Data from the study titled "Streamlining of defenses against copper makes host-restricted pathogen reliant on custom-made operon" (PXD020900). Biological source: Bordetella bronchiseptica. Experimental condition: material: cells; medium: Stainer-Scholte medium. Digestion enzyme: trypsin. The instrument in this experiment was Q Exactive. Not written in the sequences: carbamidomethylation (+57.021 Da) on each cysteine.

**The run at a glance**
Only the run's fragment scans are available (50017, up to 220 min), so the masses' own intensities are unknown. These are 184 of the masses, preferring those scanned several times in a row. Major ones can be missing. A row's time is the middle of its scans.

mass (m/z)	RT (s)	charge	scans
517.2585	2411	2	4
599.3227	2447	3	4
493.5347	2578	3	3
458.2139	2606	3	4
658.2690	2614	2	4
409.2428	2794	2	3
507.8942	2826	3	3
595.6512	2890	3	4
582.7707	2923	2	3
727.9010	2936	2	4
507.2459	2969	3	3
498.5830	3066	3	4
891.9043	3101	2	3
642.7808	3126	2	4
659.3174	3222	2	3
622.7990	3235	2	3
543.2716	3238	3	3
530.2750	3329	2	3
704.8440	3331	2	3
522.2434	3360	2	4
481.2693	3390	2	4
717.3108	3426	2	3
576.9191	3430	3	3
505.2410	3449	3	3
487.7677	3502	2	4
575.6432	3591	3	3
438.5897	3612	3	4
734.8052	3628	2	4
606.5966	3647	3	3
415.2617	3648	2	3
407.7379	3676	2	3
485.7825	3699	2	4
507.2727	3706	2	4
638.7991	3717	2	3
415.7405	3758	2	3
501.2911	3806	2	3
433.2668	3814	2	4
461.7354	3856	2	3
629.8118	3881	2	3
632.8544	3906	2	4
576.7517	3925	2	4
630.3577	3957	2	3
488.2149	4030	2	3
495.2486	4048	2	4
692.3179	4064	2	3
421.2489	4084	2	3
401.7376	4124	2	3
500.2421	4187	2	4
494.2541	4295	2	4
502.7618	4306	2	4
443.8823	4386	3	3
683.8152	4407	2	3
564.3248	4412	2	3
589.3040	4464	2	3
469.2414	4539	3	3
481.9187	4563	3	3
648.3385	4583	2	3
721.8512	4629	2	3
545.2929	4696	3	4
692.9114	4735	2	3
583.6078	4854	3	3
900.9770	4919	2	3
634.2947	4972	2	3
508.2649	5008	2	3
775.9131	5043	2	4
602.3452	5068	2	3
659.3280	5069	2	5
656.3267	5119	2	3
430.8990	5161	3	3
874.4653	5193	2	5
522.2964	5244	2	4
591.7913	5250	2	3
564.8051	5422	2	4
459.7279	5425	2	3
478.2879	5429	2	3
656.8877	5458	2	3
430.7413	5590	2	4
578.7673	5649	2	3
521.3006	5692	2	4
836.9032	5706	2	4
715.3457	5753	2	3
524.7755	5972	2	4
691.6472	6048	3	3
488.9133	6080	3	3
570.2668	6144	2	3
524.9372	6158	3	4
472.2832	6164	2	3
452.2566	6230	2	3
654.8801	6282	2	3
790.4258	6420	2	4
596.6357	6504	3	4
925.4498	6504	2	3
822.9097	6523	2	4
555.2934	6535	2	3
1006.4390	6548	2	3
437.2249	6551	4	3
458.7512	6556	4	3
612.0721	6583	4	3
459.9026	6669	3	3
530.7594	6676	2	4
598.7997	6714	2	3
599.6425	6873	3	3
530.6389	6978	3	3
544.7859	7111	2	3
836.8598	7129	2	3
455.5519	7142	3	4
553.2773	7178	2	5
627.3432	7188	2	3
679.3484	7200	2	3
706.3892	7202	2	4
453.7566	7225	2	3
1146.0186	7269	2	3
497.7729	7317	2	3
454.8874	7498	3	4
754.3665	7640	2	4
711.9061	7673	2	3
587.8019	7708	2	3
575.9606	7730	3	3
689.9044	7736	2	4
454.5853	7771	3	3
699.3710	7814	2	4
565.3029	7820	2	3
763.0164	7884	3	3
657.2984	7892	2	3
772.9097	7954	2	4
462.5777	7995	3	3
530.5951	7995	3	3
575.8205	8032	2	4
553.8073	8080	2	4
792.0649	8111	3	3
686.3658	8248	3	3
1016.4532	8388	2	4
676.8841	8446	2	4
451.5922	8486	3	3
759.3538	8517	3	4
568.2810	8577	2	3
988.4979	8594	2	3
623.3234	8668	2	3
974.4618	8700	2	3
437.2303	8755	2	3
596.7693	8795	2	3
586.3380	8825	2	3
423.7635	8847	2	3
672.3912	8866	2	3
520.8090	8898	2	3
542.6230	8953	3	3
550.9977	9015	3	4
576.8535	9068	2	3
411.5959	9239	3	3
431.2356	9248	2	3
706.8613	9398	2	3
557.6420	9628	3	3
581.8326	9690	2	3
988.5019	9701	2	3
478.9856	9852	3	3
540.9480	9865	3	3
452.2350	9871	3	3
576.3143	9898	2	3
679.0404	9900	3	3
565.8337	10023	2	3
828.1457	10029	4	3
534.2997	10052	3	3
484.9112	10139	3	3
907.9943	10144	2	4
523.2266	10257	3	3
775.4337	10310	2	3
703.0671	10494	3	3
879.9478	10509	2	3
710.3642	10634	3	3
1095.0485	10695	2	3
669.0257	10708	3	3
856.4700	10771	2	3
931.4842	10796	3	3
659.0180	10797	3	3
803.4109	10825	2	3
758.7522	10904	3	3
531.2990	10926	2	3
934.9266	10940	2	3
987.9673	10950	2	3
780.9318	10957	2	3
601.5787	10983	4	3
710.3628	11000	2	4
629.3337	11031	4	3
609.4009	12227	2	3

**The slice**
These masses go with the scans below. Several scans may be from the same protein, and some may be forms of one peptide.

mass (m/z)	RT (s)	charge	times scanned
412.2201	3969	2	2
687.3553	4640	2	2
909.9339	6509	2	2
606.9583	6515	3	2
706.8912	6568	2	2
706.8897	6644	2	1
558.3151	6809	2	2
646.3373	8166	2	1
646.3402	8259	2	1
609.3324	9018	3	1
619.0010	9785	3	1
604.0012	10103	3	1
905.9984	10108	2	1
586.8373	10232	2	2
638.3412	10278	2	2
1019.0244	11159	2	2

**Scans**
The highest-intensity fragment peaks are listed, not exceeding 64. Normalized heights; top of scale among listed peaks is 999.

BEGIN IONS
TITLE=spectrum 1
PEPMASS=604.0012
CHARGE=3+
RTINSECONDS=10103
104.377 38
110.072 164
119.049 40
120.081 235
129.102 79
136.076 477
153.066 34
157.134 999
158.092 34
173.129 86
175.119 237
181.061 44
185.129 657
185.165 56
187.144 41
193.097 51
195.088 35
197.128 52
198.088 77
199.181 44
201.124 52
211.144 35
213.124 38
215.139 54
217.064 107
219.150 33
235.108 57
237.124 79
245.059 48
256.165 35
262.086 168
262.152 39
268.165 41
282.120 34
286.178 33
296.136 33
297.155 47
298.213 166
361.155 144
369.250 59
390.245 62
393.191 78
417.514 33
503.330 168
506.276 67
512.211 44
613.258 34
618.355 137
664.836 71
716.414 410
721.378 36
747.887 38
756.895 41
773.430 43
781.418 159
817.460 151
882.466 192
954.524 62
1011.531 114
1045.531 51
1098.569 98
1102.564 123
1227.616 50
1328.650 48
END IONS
Best match: AIIALTESGHTPLIMSR - 0.99
Protein: Pyruvate kinase (pyk, A0ABR4RAY0)
Interpreted peaks: 157.134 is a2+, 185.129 is b2+, 716.414 is y6+, 175.119 is y1+, 298.213 is b3+, 110.072 is immonium H, 817.460 is y7+, 1098.569 is y10+, 393.191 is y3+, 664.836 is y12++, 506.276 is y4+, 954.524 is y8+, 369.250 is b4+, 215.139 is internal-LT, 197.128 is internal-LT-H2O, 1227.616 is y11+, 756.895 is y14++, 268.165 is internal-ALT-H2O, 187.144 is internal-LT-CO, 262.152 is y2+, 747.887 is y14-H2O++, 721.378 is y13++, 195.088 is internal-GH, 211.144 is internal-PL, 158.092 is y1-NH3+, 282.120 is internal-SGH, 286.178 is internal-ALT, 296.136 is internal-GHT
Looks chimeric with: M[Oxidation]NVFSLGYTYDLSKR (3+), giving 262.086 is b2+, 361.155 is b3+, 390.245 is y3+, 503.330 is y4+, 618.355 is y5+, 781.418 is y6+, 882.466 is y7+, 1045.531 is y8+

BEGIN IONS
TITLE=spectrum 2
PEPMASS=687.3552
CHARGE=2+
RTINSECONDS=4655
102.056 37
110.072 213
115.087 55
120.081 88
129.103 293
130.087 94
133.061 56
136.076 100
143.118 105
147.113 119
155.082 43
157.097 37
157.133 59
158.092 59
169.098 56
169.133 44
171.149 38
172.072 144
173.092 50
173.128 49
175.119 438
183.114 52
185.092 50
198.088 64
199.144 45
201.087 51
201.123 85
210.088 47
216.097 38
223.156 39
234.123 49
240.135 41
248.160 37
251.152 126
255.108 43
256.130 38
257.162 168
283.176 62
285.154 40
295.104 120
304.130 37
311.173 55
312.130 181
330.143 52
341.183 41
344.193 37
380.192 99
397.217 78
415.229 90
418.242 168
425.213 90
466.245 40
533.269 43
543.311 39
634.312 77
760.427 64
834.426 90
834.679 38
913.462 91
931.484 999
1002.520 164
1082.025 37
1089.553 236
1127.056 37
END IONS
Best match: GGGLSAPSLTDKDR - 0.99
Protein: Pyruvate kinase (pyk, A0ABR4RAY0)
Interpreted peaks: 931.484 is y8+, 175.119 is y1+, 1089.553 is y10+, 418.242 is y3+, 257.162 is a4+, 1002.520 is y9+, 172.072 is b3+, 913.462 is y8-H2O+, 425.213 is b6-H2O+, 834.426 is y7+, 201.123 is internal-LS, 634.312 is y5+, 158.092 is y1-NH3+, 169.098 is internal-AP, 183.114 is internal-LS-H2O, 185.092 is internal-PS, 173.128 is internal-LS-CO, 533.269 is y4+, 285.154 is b4+, 466.245 is y8++, 256.130 is internal-SAP, 157.097 is internal-PS-CO

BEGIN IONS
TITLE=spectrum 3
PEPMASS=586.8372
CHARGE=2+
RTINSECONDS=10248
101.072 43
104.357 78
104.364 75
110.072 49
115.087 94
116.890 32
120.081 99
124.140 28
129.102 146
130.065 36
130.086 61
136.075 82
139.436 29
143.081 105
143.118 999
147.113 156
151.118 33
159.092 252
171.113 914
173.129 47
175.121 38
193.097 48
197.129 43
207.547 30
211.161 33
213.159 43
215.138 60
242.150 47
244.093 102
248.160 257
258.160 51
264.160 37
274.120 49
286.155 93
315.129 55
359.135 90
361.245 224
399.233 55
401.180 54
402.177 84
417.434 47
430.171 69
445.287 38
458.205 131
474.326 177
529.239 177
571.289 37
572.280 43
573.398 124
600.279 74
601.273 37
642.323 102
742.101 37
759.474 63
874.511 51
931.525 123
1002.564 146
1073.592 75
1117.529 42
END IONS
Best match: VAAGDWVILTK - 0.99
Protein: Pyruvate kinase (pyk, A0ABR4RAY0)
Interpreted peaks: 143.118 is a2+, 171.113 is b2+, 248.160 is y2+, 159.092 is immonium W, 361.245 is y3+, 474.326 is y4+, 147.113 is y1+, 1002.564 is y9+, 129.102 is y1-H2O+, 458.205 is internal-GDWV, 573.398 is y5+, 931.525 is y8+, 143.081 is internal-AA, 244.093 is internal-AGD, 115.087 is internal-AA-CO, 286.155 is internal-WV, 359.135 is internal-GDW, 1073.592 is y10+, 600.279 is b6+, 430.171 is internal-AGDW, 759.474 is y6+, 130.086 is y1-NH3+, 215.138 is internal-LT, 315.129 is internal-AAGD, 401.180 is internal-DWV, 874.511 is y7+, 258.160 is internal-WV-CO, 242.150 is b3+, 197.129 is internal-LT-H2O, 572.280 is a6+, 213.159 is internal-VI

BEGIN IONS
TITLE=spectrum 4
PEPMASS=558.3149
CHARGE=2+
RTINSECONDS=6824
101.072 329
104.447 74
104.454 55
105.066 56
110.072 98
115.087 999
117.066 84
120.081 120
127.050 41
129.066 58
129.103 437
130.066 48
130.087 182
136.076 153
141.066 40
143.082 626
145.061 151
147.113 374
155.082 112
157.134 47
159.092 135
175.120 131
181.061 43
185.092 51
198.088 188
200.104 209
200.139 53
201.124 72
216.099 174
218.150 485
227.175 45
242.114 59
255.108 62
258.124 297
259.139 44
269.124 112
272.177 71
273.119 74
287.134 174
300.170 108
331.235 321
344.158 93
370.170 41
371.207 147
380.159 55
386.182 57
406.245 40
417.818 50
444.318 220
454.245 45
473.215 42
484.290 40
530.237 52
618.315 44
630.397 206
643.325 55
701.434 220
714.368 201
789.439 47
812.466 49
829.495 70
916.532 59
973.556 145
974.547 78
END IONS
Best match: AAGSQAWIIAK - 0.99
Protein: Pyruvate kinase (pyk, A0ABR4RAY0)
Interpreted peaks: 115.087 is a2+, 143.082 is b2+, 218.150 is y2+, 129.103 is y1-H2O+, 147.113 is y1+, 101.072 is immonium Q, 331.235 is y3+, 258.124 is internal-AW, 444.318 is y4+, 701.434 is y6+, 200.104 is b3+, 630.397 is y5+, 198.088 is internal-SQ-H2O, 130.087 is y1-NH3+, 287.134 is b4+, 216.099 is internal-SQ, 145.061 is internal-GS, 371.207 is internal-AWI, 973.556 is y9+, 159.092 is immonium W, 269.124 is b4-H2O+, 300.170 is internal-WI, 344.158 is internal-AGSQ, 117.066 is internal-GS-CO, 273.119 is internal-GSQ, 201.124 is y2-NH3+, 272.177 is internal-WI-CO, 829.495 is y7+, 255.108 is internal-GSQ-H2O, 916.532 is y8+, 129.066 is internal-AG, 386.182 is internal-QAW, 200.139 is y2-H2O+, 812.466 is y7-NH3+, 227.175 is internal-II, 259.139 is a4+, 473.215 is internal-SQAW, 127.050 is internal-GS-H2O, 484.290 is internal-AWII

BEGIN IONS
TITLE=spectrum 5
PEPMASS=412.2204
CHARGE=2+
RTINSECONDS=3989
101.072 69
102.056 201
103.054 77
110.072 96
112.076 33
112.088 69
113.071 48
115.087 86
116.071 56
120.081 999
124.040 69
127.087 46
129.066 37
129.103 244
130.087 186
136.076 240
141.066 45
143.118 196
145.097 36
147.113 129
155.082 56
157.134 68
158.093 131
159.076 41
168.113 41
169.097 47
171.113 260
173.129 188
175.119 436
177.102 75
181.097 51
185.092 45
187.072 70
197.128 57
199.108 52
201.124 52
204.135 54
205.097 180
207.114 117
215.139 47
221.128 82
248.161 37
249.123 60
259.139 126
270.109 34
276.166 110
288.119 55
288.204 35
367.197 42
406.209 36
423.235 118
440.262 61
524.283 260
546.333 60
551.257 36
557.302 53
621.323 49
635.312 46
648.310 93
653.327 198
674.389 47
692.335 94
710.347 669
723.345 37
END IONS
Best match: LGETFTR - 0.99
Protein: Pyruvate kinase (pyk, A0ABR4RAY0)
Interpreted peaks: 120.081 is immonium F, 710.347 is y6+, 175.119 is y1+, 524.283 is y4+, 171.113 is b2+, 102.056 is immonium E, 653.327 is y5+, 143.118 is a2+, 158.093 is y1-NH3+, 259.139 is y2-NH3+, 423.235 is y3+, 276.166 is y2+, 692.335 is y6-H2O+, 221.128 is internal-TF-CO, 187.072 is internal-GE, 112.088 is immonium R-NH3, 249.123 is internal-TF, 288.119 is internal-GET, 635.312 is y5-H2O+, 159.076 is internal-GE-CO, 406.209 is y3-NH3+, 270.109 is internal-GET-H2O

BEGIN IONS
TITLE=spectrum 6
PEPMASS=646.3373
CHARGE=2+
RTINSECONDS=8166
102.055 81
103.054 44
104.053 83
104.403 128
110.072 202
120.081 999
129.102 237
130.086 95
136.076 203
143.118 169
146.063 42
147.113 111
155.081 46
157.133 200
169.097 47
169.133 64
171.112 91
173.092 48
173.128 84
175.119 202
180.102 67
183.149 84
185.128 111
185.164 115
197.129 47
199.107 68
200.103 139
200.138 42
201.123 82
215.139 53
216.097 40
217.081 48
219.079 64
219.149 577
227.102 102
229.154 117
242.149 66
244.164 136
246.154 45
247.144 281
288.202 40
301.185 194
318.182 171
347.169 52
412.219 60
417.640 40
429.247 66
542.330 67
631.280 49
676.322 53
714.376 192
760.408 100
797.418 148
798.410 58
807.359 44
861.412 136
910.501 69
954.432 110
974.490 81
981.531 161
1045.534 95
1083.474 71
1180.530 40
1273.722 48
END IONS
Best match: FVALM[Oxidation]GDLQGPK - 0.99
Protein: Pyruvate kinase (pyk, A0ABR4RAY0)
Interpreted peaks: 120.081 is immonium F, 219.149 is a2+, 247.144 is b2+, 129.102 is y1-H2O+, 157.133 is internal-AL-CO, 301.185 is y3+, 714.376 is y7+, 318.182 is b3+, 143.118 is internal-VA-CO, 981.531 is y10-CH4SO+, 797.418 is y8-CH4SO+, 861.412 is y8+, 244.164 is y2+, 185.128 is internal-AL, 147.113 is y1+, 1045.534 is y10+, 130.086 is y1-NH3+, 171.112 is internal-VA, 104.053 is immonium M, 974.490 is y9+, 910.501 is y9-CH4SO+, 542.330 is y5+, 429.247 is y4+, 242.149 is internal-LQ, 412.219 is y4-NH3+, 155.081 is internal-GP

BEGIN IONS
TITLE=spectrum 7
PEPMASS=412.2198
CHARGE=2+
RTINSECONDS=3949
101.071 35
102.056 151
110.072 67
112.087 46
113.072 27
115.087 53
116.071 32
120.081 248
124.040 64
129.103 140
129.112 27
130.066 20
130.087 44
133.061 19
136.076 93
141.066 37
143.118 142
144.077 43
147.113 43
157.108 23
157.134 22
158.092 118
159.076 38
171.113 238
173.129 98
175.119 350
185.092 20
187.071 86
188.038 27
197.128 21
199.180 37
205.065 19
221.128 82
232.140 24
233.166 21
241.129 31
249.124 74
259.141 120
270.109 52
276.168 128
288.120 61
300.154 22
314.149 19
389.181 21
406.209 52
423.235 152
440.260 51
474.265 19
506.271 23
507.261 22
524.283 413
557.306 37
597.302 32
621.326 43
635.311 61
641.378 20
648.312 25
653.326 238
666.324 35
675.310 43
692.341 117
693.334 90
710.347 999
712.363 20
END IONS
The same precursor as scan 5. The peaks in common include that scan's b2+, y1+, y2+, y3+, y4+, y5+ and y6+.
Best match: LGETFTR - 0.99
Protein: Pyruvate kinase (pyk, A0ABR4RAY0)
Interpreted peaks: 710.347 is y6+, 524.283 is y4+, 175.119 is y1+, 120.081 is immonium F, 653.326 is y5+, 171.113 is b2+, 423.235 is y3+, 102.056 is immonium E, 143.118 is a2+, 276.168 is y2+, 259.141 is y2-NH3+, 158.092 is y1-NH3+, 692.341 is y6-H2O+, 187.071 is internal-GE, 221.128 is internal-TF-CO, 249.124 is internal-TF, 635.311 is y5-H2O+, 288.120 is internal-GET, 270.109 is internal-GET-H2O, 406.209 is y3-NH3+, 112.087 is immonium R-NH3, 159.076 is internal-GE-CO, 506.271 is y4-H2O+, 157.108 is y1-H2O+, 507.261 is y4-NH3+, 300.154 is b3+

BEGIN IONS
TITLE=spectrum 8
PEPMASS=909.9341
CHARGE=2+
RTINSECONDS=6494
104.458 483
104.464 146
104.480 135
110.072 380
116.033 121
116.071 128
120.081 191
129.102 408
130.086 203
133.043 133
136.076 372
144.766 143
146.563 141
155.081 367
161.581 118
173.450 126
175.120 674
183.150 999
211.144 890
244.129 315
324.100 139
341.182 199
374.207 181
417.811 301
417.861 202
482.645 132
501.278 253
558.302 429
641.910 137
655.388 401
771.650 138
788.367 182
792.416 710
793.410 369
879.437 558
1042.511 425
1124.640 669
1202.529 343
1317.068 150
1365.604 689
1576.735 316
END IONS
Best match: SGVPIYCYSPHGPTQR - 0.99
Protein: Pyruvate kinase (pyk, A0ABR4RAY0)
Interpreted peaks: 183.150 is internal-PI-CO, 211.144 is internal-PI, 792.416 is y7+, 1365.604 is y11+, 175.120 is y1+, 879.437 is y8+, 558.302 is y5+, 1042.511 is y9+, 110.072 is immonium H, 136.076 is immonium Y, 155.081 is internal-GP, 1202.529 is y10+, 244.129 is b3+, 501.278 is y4+, 341.182 is b4+, 788.367 is y13++, 374.207 is internal-PIY, 324.100 is internal-YC, 133.043 is immonium C(cam)

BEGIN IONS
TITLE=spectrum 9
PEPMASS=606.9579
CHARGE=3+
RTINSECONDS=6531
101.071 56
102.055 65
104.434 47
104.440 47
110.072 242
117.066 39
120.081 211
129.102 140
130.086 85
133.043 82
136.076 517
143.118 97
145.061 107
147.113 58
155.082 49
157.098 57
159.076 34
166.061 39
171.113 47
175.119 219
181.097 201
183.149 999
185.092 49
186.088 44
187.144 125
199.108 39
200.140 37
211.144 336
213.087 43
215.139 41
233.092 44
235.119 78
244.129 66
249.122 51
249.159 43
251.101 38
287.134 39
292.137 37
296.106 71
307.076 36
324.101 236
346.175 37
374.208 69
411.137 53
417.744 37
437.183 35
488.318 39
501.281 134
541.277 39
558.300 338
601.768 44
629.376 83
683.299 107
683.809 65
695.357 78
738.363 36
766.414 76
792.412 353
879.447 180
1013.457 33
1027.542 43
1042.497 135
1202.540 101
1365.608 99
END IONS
Same neutral mass as scan 8, at another charge. Recurring here: scan 8's y1+, y4+, y5+, y7+, y8+, y9+, y10+ and y11+.
Best match: SGVPIYCYSPHGPTQR - 0.99
Protein: Pyruvate kinase (pyk, A0ABR4RAY0)
Interpreted peaks: 136.076 is immonium Y, 792.412 is y7+, 558.300 is y5+, 110.072 is immonium H, 175.119 is y1+, 879.447 is y8+, 1042.497 is y9+, 501.281 is y4+, 683.299 is y11++, 145.061 is b2+, 1202.540 is y10+, 1365.608 is y11+, 133.043 is immonium C(cam), 695.357 is y6+, 374.208 is internal-PIY, 244.129 is b3+, 101.071 is immonium Q, 411.137 is internal-CYS, 601.768 is y10++, 541.277 is y5-NH3+, 117.066 is a2+, 437.183 is internal-IYC

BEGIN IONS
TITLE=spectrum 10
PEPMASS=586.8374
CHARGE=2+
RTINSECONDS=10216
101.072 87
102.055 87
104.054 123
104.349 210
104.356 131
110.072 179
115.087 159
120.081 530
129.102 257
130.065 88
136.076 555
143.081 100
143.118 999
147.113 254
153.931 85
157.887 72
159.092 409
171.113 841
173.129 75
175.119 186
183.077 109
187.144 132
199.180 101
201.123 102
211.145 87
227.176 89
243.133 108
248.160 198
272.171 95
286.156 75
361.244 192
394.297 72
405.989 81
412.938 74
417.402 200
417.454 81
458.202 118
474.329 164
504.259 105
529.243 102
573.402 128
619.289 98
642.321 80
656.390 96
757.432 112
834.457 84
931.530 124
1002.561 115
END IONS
Same precursor as scan 3. Recurring here: scan 3's b2+, y1+, y2+, y3+, y4+, y5+, y8+ and y9+.
Best match: VAAGDWVILTK - 0.99
Protein: Pyruvate kinase (pyk, A0ABR4RAY0)
Interpreted peaks: 143.118 is a2+, 171.113 is b2+, 159.092 is immonium W, 129.102 is y1-H2O+, 147.113 is y1+, 248.160 is y2+, 361.244 is y3+, 474.329 is y4+, 115.087 is internal-AA-CO, 573.402 is y5+, 931.530 is y8+, 458.202 is internal-GDWV, 1002.561 is y9+, 199.180 is internal-IL-CO, 143.081 is internal-AA, 227.176 is internal-IL, 286.156 is internal-WV

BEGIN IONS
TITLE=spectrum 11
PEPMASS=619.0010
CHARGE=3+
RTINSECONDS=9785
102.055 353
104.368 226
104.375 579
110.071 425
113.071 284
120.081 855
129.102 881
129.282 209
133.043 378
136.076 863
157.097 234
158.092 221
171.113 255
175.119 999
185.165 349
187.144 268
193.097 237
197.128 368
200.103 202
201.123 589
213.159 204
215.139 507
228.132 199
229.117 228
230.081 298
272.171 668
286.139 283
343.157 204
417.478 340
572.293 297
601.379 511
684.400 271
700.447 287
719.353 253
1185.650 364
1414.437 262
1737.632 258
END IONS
Best match: GDLGVEVGDAELVGIQKR - 0.90
Protein: Pyruvate kinase (pyk, A0ABR4RAY0)
Interpreted peaks: 175.119 is y1+, 601.379 is y5+, 1185.650 is y11+, 102.055 is immonium E, 700.447 is y6+, 286.139 is b3+, 158.092 is y1-NH3+, 343.157 is b4+

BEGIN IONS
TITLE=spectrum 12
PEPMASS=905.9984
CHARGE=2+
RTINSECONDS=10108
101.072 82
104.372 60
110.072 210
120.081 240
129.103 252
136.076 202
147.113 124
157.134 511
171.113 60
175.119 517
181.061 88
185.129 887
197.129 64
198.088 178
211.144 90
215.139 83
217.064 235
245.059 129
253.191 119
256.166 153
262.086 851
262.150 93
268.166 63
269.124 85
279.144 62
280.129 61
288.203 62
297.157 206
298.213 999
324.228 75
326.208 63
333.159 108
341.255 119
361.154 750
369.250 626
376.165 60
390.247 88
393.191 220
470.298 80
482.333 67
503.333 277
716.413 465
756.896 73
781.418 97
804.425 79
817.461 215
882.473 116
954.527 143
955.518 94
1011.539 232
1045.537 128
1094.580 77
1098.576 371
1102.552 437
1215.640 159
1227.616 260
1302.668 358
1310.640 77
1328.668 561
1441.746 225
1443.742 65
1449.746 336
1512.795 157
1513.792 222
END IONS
Best match: AIIALTESGHTPLIMSR with an M+1 precursor - 0.99
Protein: Pyruvate kinase (pyk, A0ABR4RAY0)
Interpreted peaks: 298.213 is b3+, 185.129 is b2+, 369.250 is b4+, 1328.668 is y12+, 175.119 is y1+, 157.134 is a2+, 716.413 is y6+, 1098.576 is y10+, 1227.616 is y11+, 1011.539 is y9+, 1441.746 is y13+, 1513.792 is y14+ M+1, 393.191 is y3+, 817.461 is y7+, 110.072 is immonium H, 1512.795 is y14+, 954.527 is y8+, 341.255 is a4+, 262.150 is y2+, 211.144 is internal-PL, 215.139 is internal-LT, 804.425 is y15-H2O++, 1094.580 is b11+, 1310.640 is y12-H2O+, 324.228 is internal-PLI, 756.896 is y14++, 482.333 is b5+, 197.129 is internal-LT-H2O, 376.165 is y3-NH3+

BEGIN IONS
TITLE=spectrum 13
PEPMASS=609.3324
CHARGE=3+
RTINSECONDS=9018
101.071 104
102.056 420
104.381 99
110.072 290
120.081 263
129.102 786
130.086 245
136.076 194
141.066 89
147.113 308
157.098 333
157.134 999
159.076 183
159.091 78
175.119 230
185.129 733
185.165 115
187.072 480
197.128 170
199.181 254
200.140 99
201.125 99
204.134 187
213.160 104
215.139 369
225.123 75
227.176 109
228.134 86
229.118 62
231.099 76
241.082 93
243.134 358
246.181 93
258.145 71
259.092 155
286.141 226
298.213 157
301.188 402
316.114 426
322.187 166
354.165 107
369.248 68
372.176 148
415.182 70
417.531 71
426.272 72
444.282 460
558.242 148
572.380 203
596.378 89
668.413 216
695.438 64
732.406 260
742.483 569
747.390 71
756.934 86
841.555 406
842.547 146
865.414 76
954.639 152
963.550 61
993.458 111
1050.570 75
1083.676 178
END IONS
Relative to scan 1, the neutral mass is about 15.99 Da heavier. Shared peaks include scan 1's b2+, b3+, b4+ and y1+. Moved by the same mass: scan 1's y6+ to 732.406.
Best match: AIIALTESGHTPLIM[Oxidation]SR - 0.90
Protein: Pyruvate kinase (pyk, A0ABR4RAY0)
Interpreted peaks: 157.134 is a2+, 185.129 is b2+, 102.056 is immonium E, 110.072 is immonium H, 732.406 is y6+, 175.119 is y1+, 668.413 is y6-CH4SO+, 298.213 is b3+, 1050.570 is y10-CH4SO+, 369.248 is b4+

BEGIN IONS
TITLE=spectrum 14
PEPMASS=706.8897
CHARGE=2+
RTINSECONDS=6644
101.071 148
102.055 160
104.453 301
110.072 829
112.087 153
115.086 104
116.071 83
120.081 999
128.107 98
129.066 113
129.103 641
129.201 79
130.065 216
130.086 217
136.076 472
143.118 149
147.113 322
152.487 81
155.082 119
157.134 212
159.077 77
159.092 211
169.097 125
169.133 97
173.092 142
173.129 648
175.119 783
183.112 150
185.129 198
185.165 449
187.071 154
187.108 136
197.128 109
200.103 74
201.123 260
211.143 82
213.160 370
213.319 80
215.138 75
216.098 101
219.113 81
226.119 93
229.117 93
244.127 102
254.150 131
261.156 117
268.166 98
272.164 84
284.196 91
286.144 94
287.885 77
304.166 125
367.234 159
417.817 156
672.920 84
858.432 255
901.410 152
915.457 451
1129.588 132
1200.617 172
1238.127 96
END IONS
Best match: IVATLGPATSTPER - 0.90
Protein: Pyruvate kinase (pyk, A0ABR4RAY0)
Interpreted peaks: 175.119 is y1+, 915.457 is y9+, 185.165 is a2+, 213.160 is b2+, 858.432 is y8+, 1200.617 is y12+, 102.055 is immonium E, 367.234 is b4-H2O+, 112.087 is immonium R-NH3, 1129.588 is y11+, 254.150 is internal-VAT-H2O, 304.166 is y2+, 268.166 is internal-LGP, 226.119 is internal-GPA, 284.196 is b3+, 272.164 is internal-VAT

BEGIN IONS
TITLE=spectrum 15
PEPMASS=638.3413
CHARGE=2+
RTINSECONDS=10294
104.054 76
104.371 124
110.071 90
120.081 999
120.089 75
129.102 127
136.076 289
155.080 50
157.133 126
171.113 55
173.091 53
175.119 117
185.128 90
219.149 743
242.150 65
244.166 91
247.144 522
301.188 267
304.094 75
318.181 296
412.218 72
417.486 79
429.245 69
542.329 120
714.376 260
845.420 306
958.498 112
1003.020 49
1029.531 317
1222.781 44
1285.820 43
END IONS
Compared with scan 6, the neutral mass is about 15.99 Da lighter. The peaks in common include scan 6's b2+, b3+, y2+, y3+, y4+, y5+ and y7+. Moved by the same mass: that scan's y8+ to 845.420, y9+ to 958.498, y10+ to 1029.531.
Best match: FVALMGDLQGPK - 0.99
Protein: Pyruvate kinase (pyk, A0ABR4RAY0)
Interpreted peaks: 120.081 is immonium F, 219.149 is a2+, 247.144 is b2+, 1029.531 is y10+, 845.420 is y8+, 318.181 is b3+, 301.188 is y3+, 714.376 is y7+, 129.102 is y1-H2O+, 157.133 is internal-AL-CO, 542.329 is y5+, 958.498 is y9+, 244.166 is y2+, 185.128 is internal-AL, 104.054 is immonium M, 304.094 is internal-MGD, 412.218 is y4-NH3+, 429.245 is y4+, 242.150 is internal-LQ, 171.113 is internal-VA, 155.080 is internal-GP

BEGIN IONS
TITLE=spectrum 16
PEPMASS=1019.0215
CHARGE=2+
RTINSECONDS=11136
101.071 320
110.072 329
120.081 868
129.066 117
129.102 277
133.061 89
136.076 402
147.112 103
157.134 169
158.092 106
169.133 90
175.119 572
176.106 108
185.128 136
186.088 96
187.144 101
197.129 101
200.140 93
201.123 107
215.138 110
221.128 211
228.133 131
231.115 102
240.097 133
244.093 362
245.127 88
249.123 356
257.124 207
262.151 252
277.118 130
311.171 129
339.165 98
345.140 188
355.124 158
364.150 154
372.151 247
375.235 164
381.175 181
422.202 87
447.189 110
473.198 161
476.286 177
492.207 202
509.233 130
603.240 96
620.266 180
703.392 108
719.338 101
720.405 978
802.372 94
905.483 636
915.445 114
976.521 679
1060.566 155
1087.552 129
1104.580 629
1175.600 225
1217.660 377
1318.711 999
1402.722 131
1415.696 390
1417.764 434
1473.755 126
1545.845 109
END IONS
Best match: FTDQQVTLQAGQPFTLSR - 0.99
Protein: Pyruvate kinase (pyk, A0ABR4RAY0)
Interpreted peaks: 1318.711 is y12+, 720.405 is y6+, 120.081 is immonium F, 976.521 is y9+, 905.483 is y8+, 1104.580 is y10+, 175.119 is y1+, 1217.660 is y11+, 244.093 is internal-DQ, 249.123 is b2+, 101.071 is immonium Q, 262.151 is y2+, 372.151 is internal-DQQ, 221.128 is a2+, 257.124 is internal-QQ, 492.207 is b4+, 345.140 is internal-TDQ, 620.266 is b5+, 476.286 is y4+, 375.235 is y3+, 473.198 is internal-TDQQ, 364.150 is b3+, 228.133 is internal-QV, 1087.552 is y10-NH3+, 129.066 is internal-AG, 215.138 is internal-TL, 1545.845 is y14+, 201.123 is internal-VT, 158.092 is y1-NH3+, 231.115 is b2-H2O+, 719.338 is b6+, 187.144 is internal-TL-CO, 197.129 is internal-TL-H2O, 186.088 is internal-GQ, 603.240 is b5-NH3+, 802.372 is b7-H2O+, 200.140 is internal-QV-CO, 245.127 is y2-NH3+

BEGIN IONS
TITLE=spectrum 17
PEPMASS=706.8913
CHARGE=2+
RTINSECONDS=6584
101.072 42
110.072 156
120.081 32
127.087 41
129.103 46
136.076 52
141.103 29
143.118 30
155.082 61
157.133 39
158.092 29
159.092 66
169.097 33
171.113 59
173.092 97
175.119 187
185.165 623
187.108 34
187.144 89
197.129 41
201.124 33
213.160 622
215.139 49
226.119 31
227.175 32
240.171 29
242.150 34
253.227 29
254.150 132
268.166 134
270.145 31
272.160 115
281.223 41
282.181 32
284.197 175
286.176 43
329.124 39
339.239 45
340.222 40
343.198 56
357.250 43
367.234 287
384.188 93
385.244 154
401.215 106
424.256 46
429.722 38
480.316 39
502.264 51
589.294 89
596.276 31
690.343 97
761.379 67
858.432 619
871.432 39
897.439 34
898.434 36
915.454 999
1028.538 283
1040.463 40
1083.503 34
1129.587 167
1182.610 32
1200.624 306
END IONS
Same precursor as scan 14. The peaks in common include scan 14's b2+, b3+, y1+, y8+, y9+, y11+ and y12+.
Best match: IVATLGPATSTPER - 0.99
Protein: Pyruvate kinase (pyk, A0ABR4RAY0)
Interpreted peaks: 915.454 is y9+, 185.165 is a2+, 213.160 is b2+, 858.432 is y8+, 1200.624 is y12+, 367.234 is b4-H2O+, 1028.538 is y10+, 175.119 is y1+, 284.197 is b3+, 1129.587 is y11+, 385.244 is b4+, 268.166 is internal-LGP, 254.150 is internal-VAT-H2O, 272.160 is internal-VAT, 401.215 is y3+, 690.343 is y6+, 173.092 is internal-AT, 384.188 is y3-NH3+, 187.144 is internal-TL-CO, 589.294 is y5+, 761.379 is y7+, 155.082 is internal-GP, 171.113 is internal-VA, 343.198 is internal-ATLG, 502.264 is y4+, 215.139 is internal-TL, 357.250 is a4+, 286.176 is internal-ATL, 127.087 is internal-GP-CO, 197.129 is internal-TL-H2O, 480.316 is b5-H2O+, 429.722 is y8++, 898.434 is y9-NH3+, 897.439 is y9-H2O+, 169.097 is internal-PA, 1182.610 is y12-H2O+, 226.119 is internal-GPA, 270.145 is internal-PAT, 143.118 is internal-VA-CO, 141.103 is internal-PA-CO, 158.092 is y1-NH3+

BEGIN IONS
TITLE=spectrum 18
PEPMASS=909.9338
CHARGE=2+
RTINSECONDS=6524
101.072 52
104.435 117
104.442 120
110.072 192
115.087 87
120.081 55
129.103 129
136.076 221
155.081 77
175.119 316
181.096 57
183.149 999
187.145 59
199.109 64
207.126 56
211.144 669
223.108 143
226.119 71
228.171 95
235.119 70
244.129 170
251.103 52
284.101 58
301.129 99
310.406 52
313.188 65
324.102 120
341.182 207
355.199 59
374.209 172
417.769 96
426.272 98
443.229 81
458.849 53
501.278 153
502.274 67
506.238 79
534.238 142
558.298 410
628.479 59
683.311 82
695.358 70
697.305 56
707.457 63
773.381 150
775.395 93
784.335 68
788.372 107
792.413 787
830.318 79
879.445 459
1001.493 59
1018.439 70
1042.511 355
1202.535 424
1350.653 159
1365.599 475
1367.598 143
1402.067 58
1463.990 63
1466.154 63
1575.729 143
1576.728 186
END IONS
Same precursor as scan 8. Recurring here: that scan's y4+, y5+, y7+, y8+, y9+, y10+, y11+ and y13++.
Best match: SGVPIYCYSPHGPTQR - 0.99
Protein: Pyruvate kinase (pyk, A0ABR4RAY0)
Interpreted peaks: 183.149 is internal-PI-CO, 792.413 is y7+, 211.144 is internal-PI, 1365.599 is y11+, 879.445 is y8+, 1202.535 is y10+, 558.298 is y5+, 1042.511 is y9+, 175.119 is y1+, 136.076 is immonium Y, 341.182 is b4+, 110.072 is immonium H, 1576.728 is y13+ M+1, 374.209 is internal-PIY, 244.129 is b3+, 501.278 is y4+, 223.108 is internal-YS-CO, 1575.729 is y13+, 534.238 is internal-PIYC, 324.102 is internal-YC, 788.372 is y13++, 775.395 is y7-NH3+, 683.311 is y11++, 155.081 is internal-GP, 226.119 is b3-H2O+, 235.119 is internal-PH, 695.358 is y6+, 784.335 is internal-PIYCYS, 313.188 is a4+, 199.109 is internal-PT, 181.096 is internal-PT-H2O, 207.126 is internal-PH-CO, 697.305 is internal-PIYCY, 251.103 is internal-YS, 101.072 is immonium Q

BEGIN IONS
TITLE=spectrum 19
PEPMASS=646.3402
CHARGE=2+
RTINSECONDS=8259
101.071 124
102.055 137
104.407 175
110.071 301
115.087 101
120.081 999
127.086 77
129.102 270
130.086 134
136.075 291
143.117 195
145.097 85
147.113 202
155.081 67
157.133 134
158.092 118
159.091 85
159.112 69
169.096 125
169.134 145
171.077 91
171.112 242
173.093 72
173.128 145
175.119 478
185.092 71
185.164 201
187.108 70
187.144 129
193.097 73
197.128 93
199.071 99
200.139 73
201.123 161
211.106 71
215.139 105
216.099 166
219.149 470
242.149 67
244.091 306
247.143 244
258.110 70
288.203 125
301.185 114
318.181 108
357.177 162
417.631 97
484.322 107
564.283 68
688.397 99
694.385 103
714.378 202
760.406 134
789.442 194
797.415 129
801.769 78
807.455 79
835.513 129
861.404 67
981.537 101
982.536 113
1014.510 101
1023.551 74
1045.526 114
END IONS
Same precursor as scan 6, but 2 min later. The peaks in common include that scan's b2+, b3+, y1+, y3+, y7+, y8+ and y10+.
Best match: FVALM[Oxidation]GDLQGPK - 0.99
Protein: Pyruvate kinase (pyk, A0ABR4RAY0)
Interpreted peaks: 120.081 is immonium F, 219.149 is a2+, 129.102 is y1-H2O+, 247.143 is b2+, 147.113 is y1+, 714.378 is y7+, 357.177 is internal-DLQ, 130.086 is y1-NH3+, 797.415 is y8-CH4SO+, 101.071 is immonium Q, 1045.526 is y10+, 301.185 is y3+, 982.536 is y10-CH4SO+ M+1, 318.181 is b3+, 981.537 is y10-CH4SO+, 564.283 is y11-NH3++, 861.404 is y8+

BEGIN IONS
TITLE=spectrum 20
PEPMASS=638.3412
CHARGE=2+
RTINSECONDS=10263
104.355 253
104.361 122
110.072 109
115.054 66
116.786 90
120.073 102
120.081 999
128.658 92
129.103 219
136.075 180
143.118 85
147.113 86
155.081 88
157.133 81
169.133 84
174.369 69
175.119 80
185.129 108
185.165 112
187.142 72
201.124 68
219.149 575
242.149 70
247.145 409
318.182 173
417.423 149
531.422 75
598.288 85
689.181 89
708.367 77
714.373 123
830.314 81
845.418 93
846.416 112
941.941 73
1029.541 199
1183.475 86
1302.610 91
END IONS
Same precursor as scan 15. Recurring here: that scan's b2+, b3+, y7+, y8+ and y10+.
Best match: FVALMGDLQGPK - 0.90
Protein: Pyruvate kinase (pyk, A0ABR4RAY0)
Interpreted peaks: 120.081 is immonium F, 219.149 is a2+, 247.145 is b2+, 129.103 is y1-H2O+, 1029.541 is y10+, 318.182 is b3+, 714.373 is y7+, 185.129 is internal-AL, 845.418 is y8+, 155.081 is internal-GP, 147.113 is y1+, 157.133 is internal-AL-CO, 242.149 is internal-LQ

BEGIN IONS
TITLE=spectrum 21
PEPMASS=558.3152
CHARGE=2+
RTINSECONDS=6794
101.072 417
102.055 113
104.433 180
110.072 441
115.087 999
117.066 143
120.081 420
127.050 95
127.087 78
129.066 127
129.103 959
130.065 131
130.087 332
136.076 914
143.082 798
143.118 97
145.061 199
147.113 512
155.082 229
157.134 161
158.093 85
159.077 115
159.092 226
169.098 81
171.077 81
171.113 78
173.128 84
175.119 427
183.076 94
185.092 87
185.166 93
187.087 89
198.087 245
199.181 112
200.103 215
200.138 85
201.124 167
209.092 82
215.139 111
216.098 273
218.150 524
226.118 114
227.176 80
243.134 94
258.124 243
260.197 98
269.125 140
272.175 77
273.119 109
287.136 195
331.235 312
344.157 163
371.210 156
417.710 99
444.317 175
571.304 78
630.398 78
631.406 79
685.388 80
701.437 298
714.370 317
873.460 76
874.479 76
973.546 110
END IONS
Same precursor as scan 4. Recurring here: scan 4's b4+, y1+, y2+, y3+, y4+, y5+, y6+ and y9+.
Best match: AAGSQAWIIAK - 0.99
Protein: Pyruvate kinase (pyk, A0ABR4RAY0)
Interpreted peaks: 115.087 is a2+, 129.103 is y1-H2O+, 143.082 is b2+, 218.150 is y2+, 147.113 is y1+, 101.072 is immonium Q, 130.087 is y1-NH3+, 331.235 is y3+, 701.437 is y6+, 216.098 is internal-AGS, 198.087 is internal-AGS-H2O, 159.092 is immonium W, 200.103 is b3+, 287.136 is b4+, 444.317 is y4+, 201.124 is y2-NH3+, 344.157 is internal-AGSQ, 371.210 is internal-AWI, 269.125 is b4-H2O+, 973.546 is y9+, 273.119 is internal-GSQ, 200.138 is y2-H2O+, 630.398 is y5+

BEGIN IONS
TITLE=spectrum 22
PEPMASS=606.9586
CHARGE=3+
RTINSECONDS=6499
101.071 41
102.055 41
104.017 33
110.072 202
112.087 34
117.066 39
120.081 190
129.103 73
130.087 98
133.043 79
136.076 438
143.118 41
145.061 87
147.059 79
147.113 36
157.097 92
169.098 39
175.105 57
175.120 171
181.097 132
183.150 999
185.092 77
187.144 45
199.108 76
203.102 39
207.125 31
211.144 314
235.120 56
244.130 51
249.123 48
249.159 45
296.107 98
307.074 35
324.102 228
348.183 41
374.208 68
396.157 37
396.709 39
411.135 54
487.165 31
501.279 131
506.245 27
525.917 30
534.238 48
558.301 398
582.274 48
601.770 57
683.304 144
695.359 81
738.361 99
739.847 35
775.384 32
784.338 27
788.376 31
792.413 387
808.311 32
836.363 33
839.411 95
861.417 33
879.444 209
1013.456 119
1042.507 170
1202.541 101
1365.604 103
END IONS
Same neutral mass as scan 8, in a different charge state and at about the same time. The peaks in common include scan 8's y4+, y5+, y7+, y8+, y9+, y10+, y11+ and y13++.
Best match: SGVPIYCYSPHGPTQR - 0.99
Protein: Pyruvate kinase (pyk, A0ABR4RAY0)
Interpreted peaks: 183.150 is internal-PI-CO, 136.076 is immonium Y, 558.301 is y5+, 792.413 is y7+, 211.144 is internal-PI, 324.102 is internal-YC, 879.444 is y8+, 110.072 is immonium H, 175.120 is y1+, 1042.507 is y9+, 683.304 is y11++, 181.097 is internal-PT-H2O, 501.279 is y4+, 1365.604 is y11+, 1202.541 is y10+, 296.107 is internal-YC-CO, 157.097 is internal-GV, 145.061 is b2+, 695.359 is y6+, 133.043 is immonium C(cam), 185.092 is internal-SP, 199.108 is internal-PT, 129.103 is internal-GV-CO, 374.208 is internal-PIY, 601.770 is y10++, 235.120 is internal-PH, 411.135 is internal-CYS, 244.130 is b3+, 534.238 is internal-PIYC, 101.071 is immonium Q, 348.183 is y6++, 117.066 is a2+, 396.709 is y7++, 739.847 is y12++, 112.087 is immonium R-NH3, 775.384 is y7-NH3+, 487.165 is internal-YCY, 788.376 is y13++, 207.125 is internal-PH-CO, 525.917 is y13+++, 784.338 is internal-PIYCYS

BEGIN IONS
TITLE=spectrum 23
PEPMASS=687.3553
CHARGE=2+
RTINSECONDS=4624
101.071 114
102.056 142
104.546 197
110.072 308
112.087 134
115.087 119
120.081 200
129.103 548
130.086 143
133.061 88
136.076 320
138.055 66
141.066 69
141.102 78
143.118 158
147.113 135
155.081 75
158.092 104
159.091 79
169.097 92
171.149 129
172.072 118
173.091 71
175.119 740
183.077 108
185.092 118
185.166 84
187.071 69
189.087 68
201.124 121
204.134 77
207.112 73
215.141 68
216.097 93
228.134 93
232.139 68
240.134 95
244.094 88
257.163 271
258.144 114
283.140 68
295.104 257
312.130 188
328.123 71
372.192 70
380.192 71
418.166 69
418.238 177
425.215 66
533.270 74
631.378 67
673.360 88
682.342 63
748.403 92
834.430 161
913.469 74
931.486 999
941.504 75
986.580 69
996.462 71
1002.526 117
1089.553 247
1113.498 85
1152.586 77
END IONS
The same precursor as scan 2. The peaks in common include that scan's b3+, y1+, y3+, y4+, y7+, y8+, y9+ and y10+.
Best match: GGGLSAPSLTDKDR - 0.99
Protein: Pyruvate kinase (pyk, A0ABR4RAY0)
Interpreted peaks: 931.486 is y8+, 175.119 is y1+, 1089.553 is y10+, 418.238 is y3+, 834.430 is y7+, 112.087 is immonium R-NH3, 172.072 is b3+, 1002.526 is y9+, 258.144 is internal-GLS, 158.092 is y1-NH3+, 240.134 is internal-GLS-H2O, 228.134 is internal-GGL, 533.270 is y4+, 913.469 is y8-H2O+, 372.192 is b5+, 425.215 is b6-H2O+

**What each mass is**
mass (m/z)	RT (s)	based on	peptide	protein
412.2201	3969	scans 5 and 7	LGETFTR	pyk
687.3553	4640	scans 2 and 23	GGGLSAPSLTDKDR	pyk
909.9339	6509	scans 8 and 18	SGVPIYCYSPHGPTQR	pyk
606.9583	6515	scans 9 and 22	SGVPIYCYSPHGPTQR	pyk
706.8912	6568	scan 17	IVATLGPATSTPER	pyk
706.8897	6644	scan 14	IVATLGPATSTPER	pyk
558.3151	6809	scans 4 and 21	AAGSQAWIIAK	pyk
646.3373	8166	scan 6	FVALM[Oxidation]GDLQGPK	pyk
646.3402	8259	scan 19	FVALM[Oxidation]GDLQGPK	pyk
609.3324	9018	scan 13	AIIALTESGHTPLIM[Oxidation]SR	pyk
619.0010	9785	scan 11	GDLGVEVGDAELVGIQKR	pyk
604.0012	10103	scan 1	AIIALTESGHTPLIMSR	pyk
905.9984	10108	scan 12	AIIALTESGHTPLIMSR with an M+1 precursor	pyk
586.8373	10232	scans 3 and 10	VAAGDWVILTK	pyk
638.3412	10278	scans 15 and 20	FVALMGDLQGPK	pyk
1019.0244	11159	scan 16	FTDQQVTLQAGQPFTLSR	pyk

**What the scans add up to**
- Scans 1, 2, 3, 4, 5, 6, 7, 8, 9, 10, 11, 12, 13, 14, 15, 16, 17, 18, 19, 20, 21, 22 and 23: 10 peptides of Pyruvate kinase (pyk, A0ABR4RAY0). These scans cover residues 9-22, 63-74, 80-97, 165-178, 212-222, 250-267, 353-359, 380-396, 399-414 and 451-461 of its 480 residues.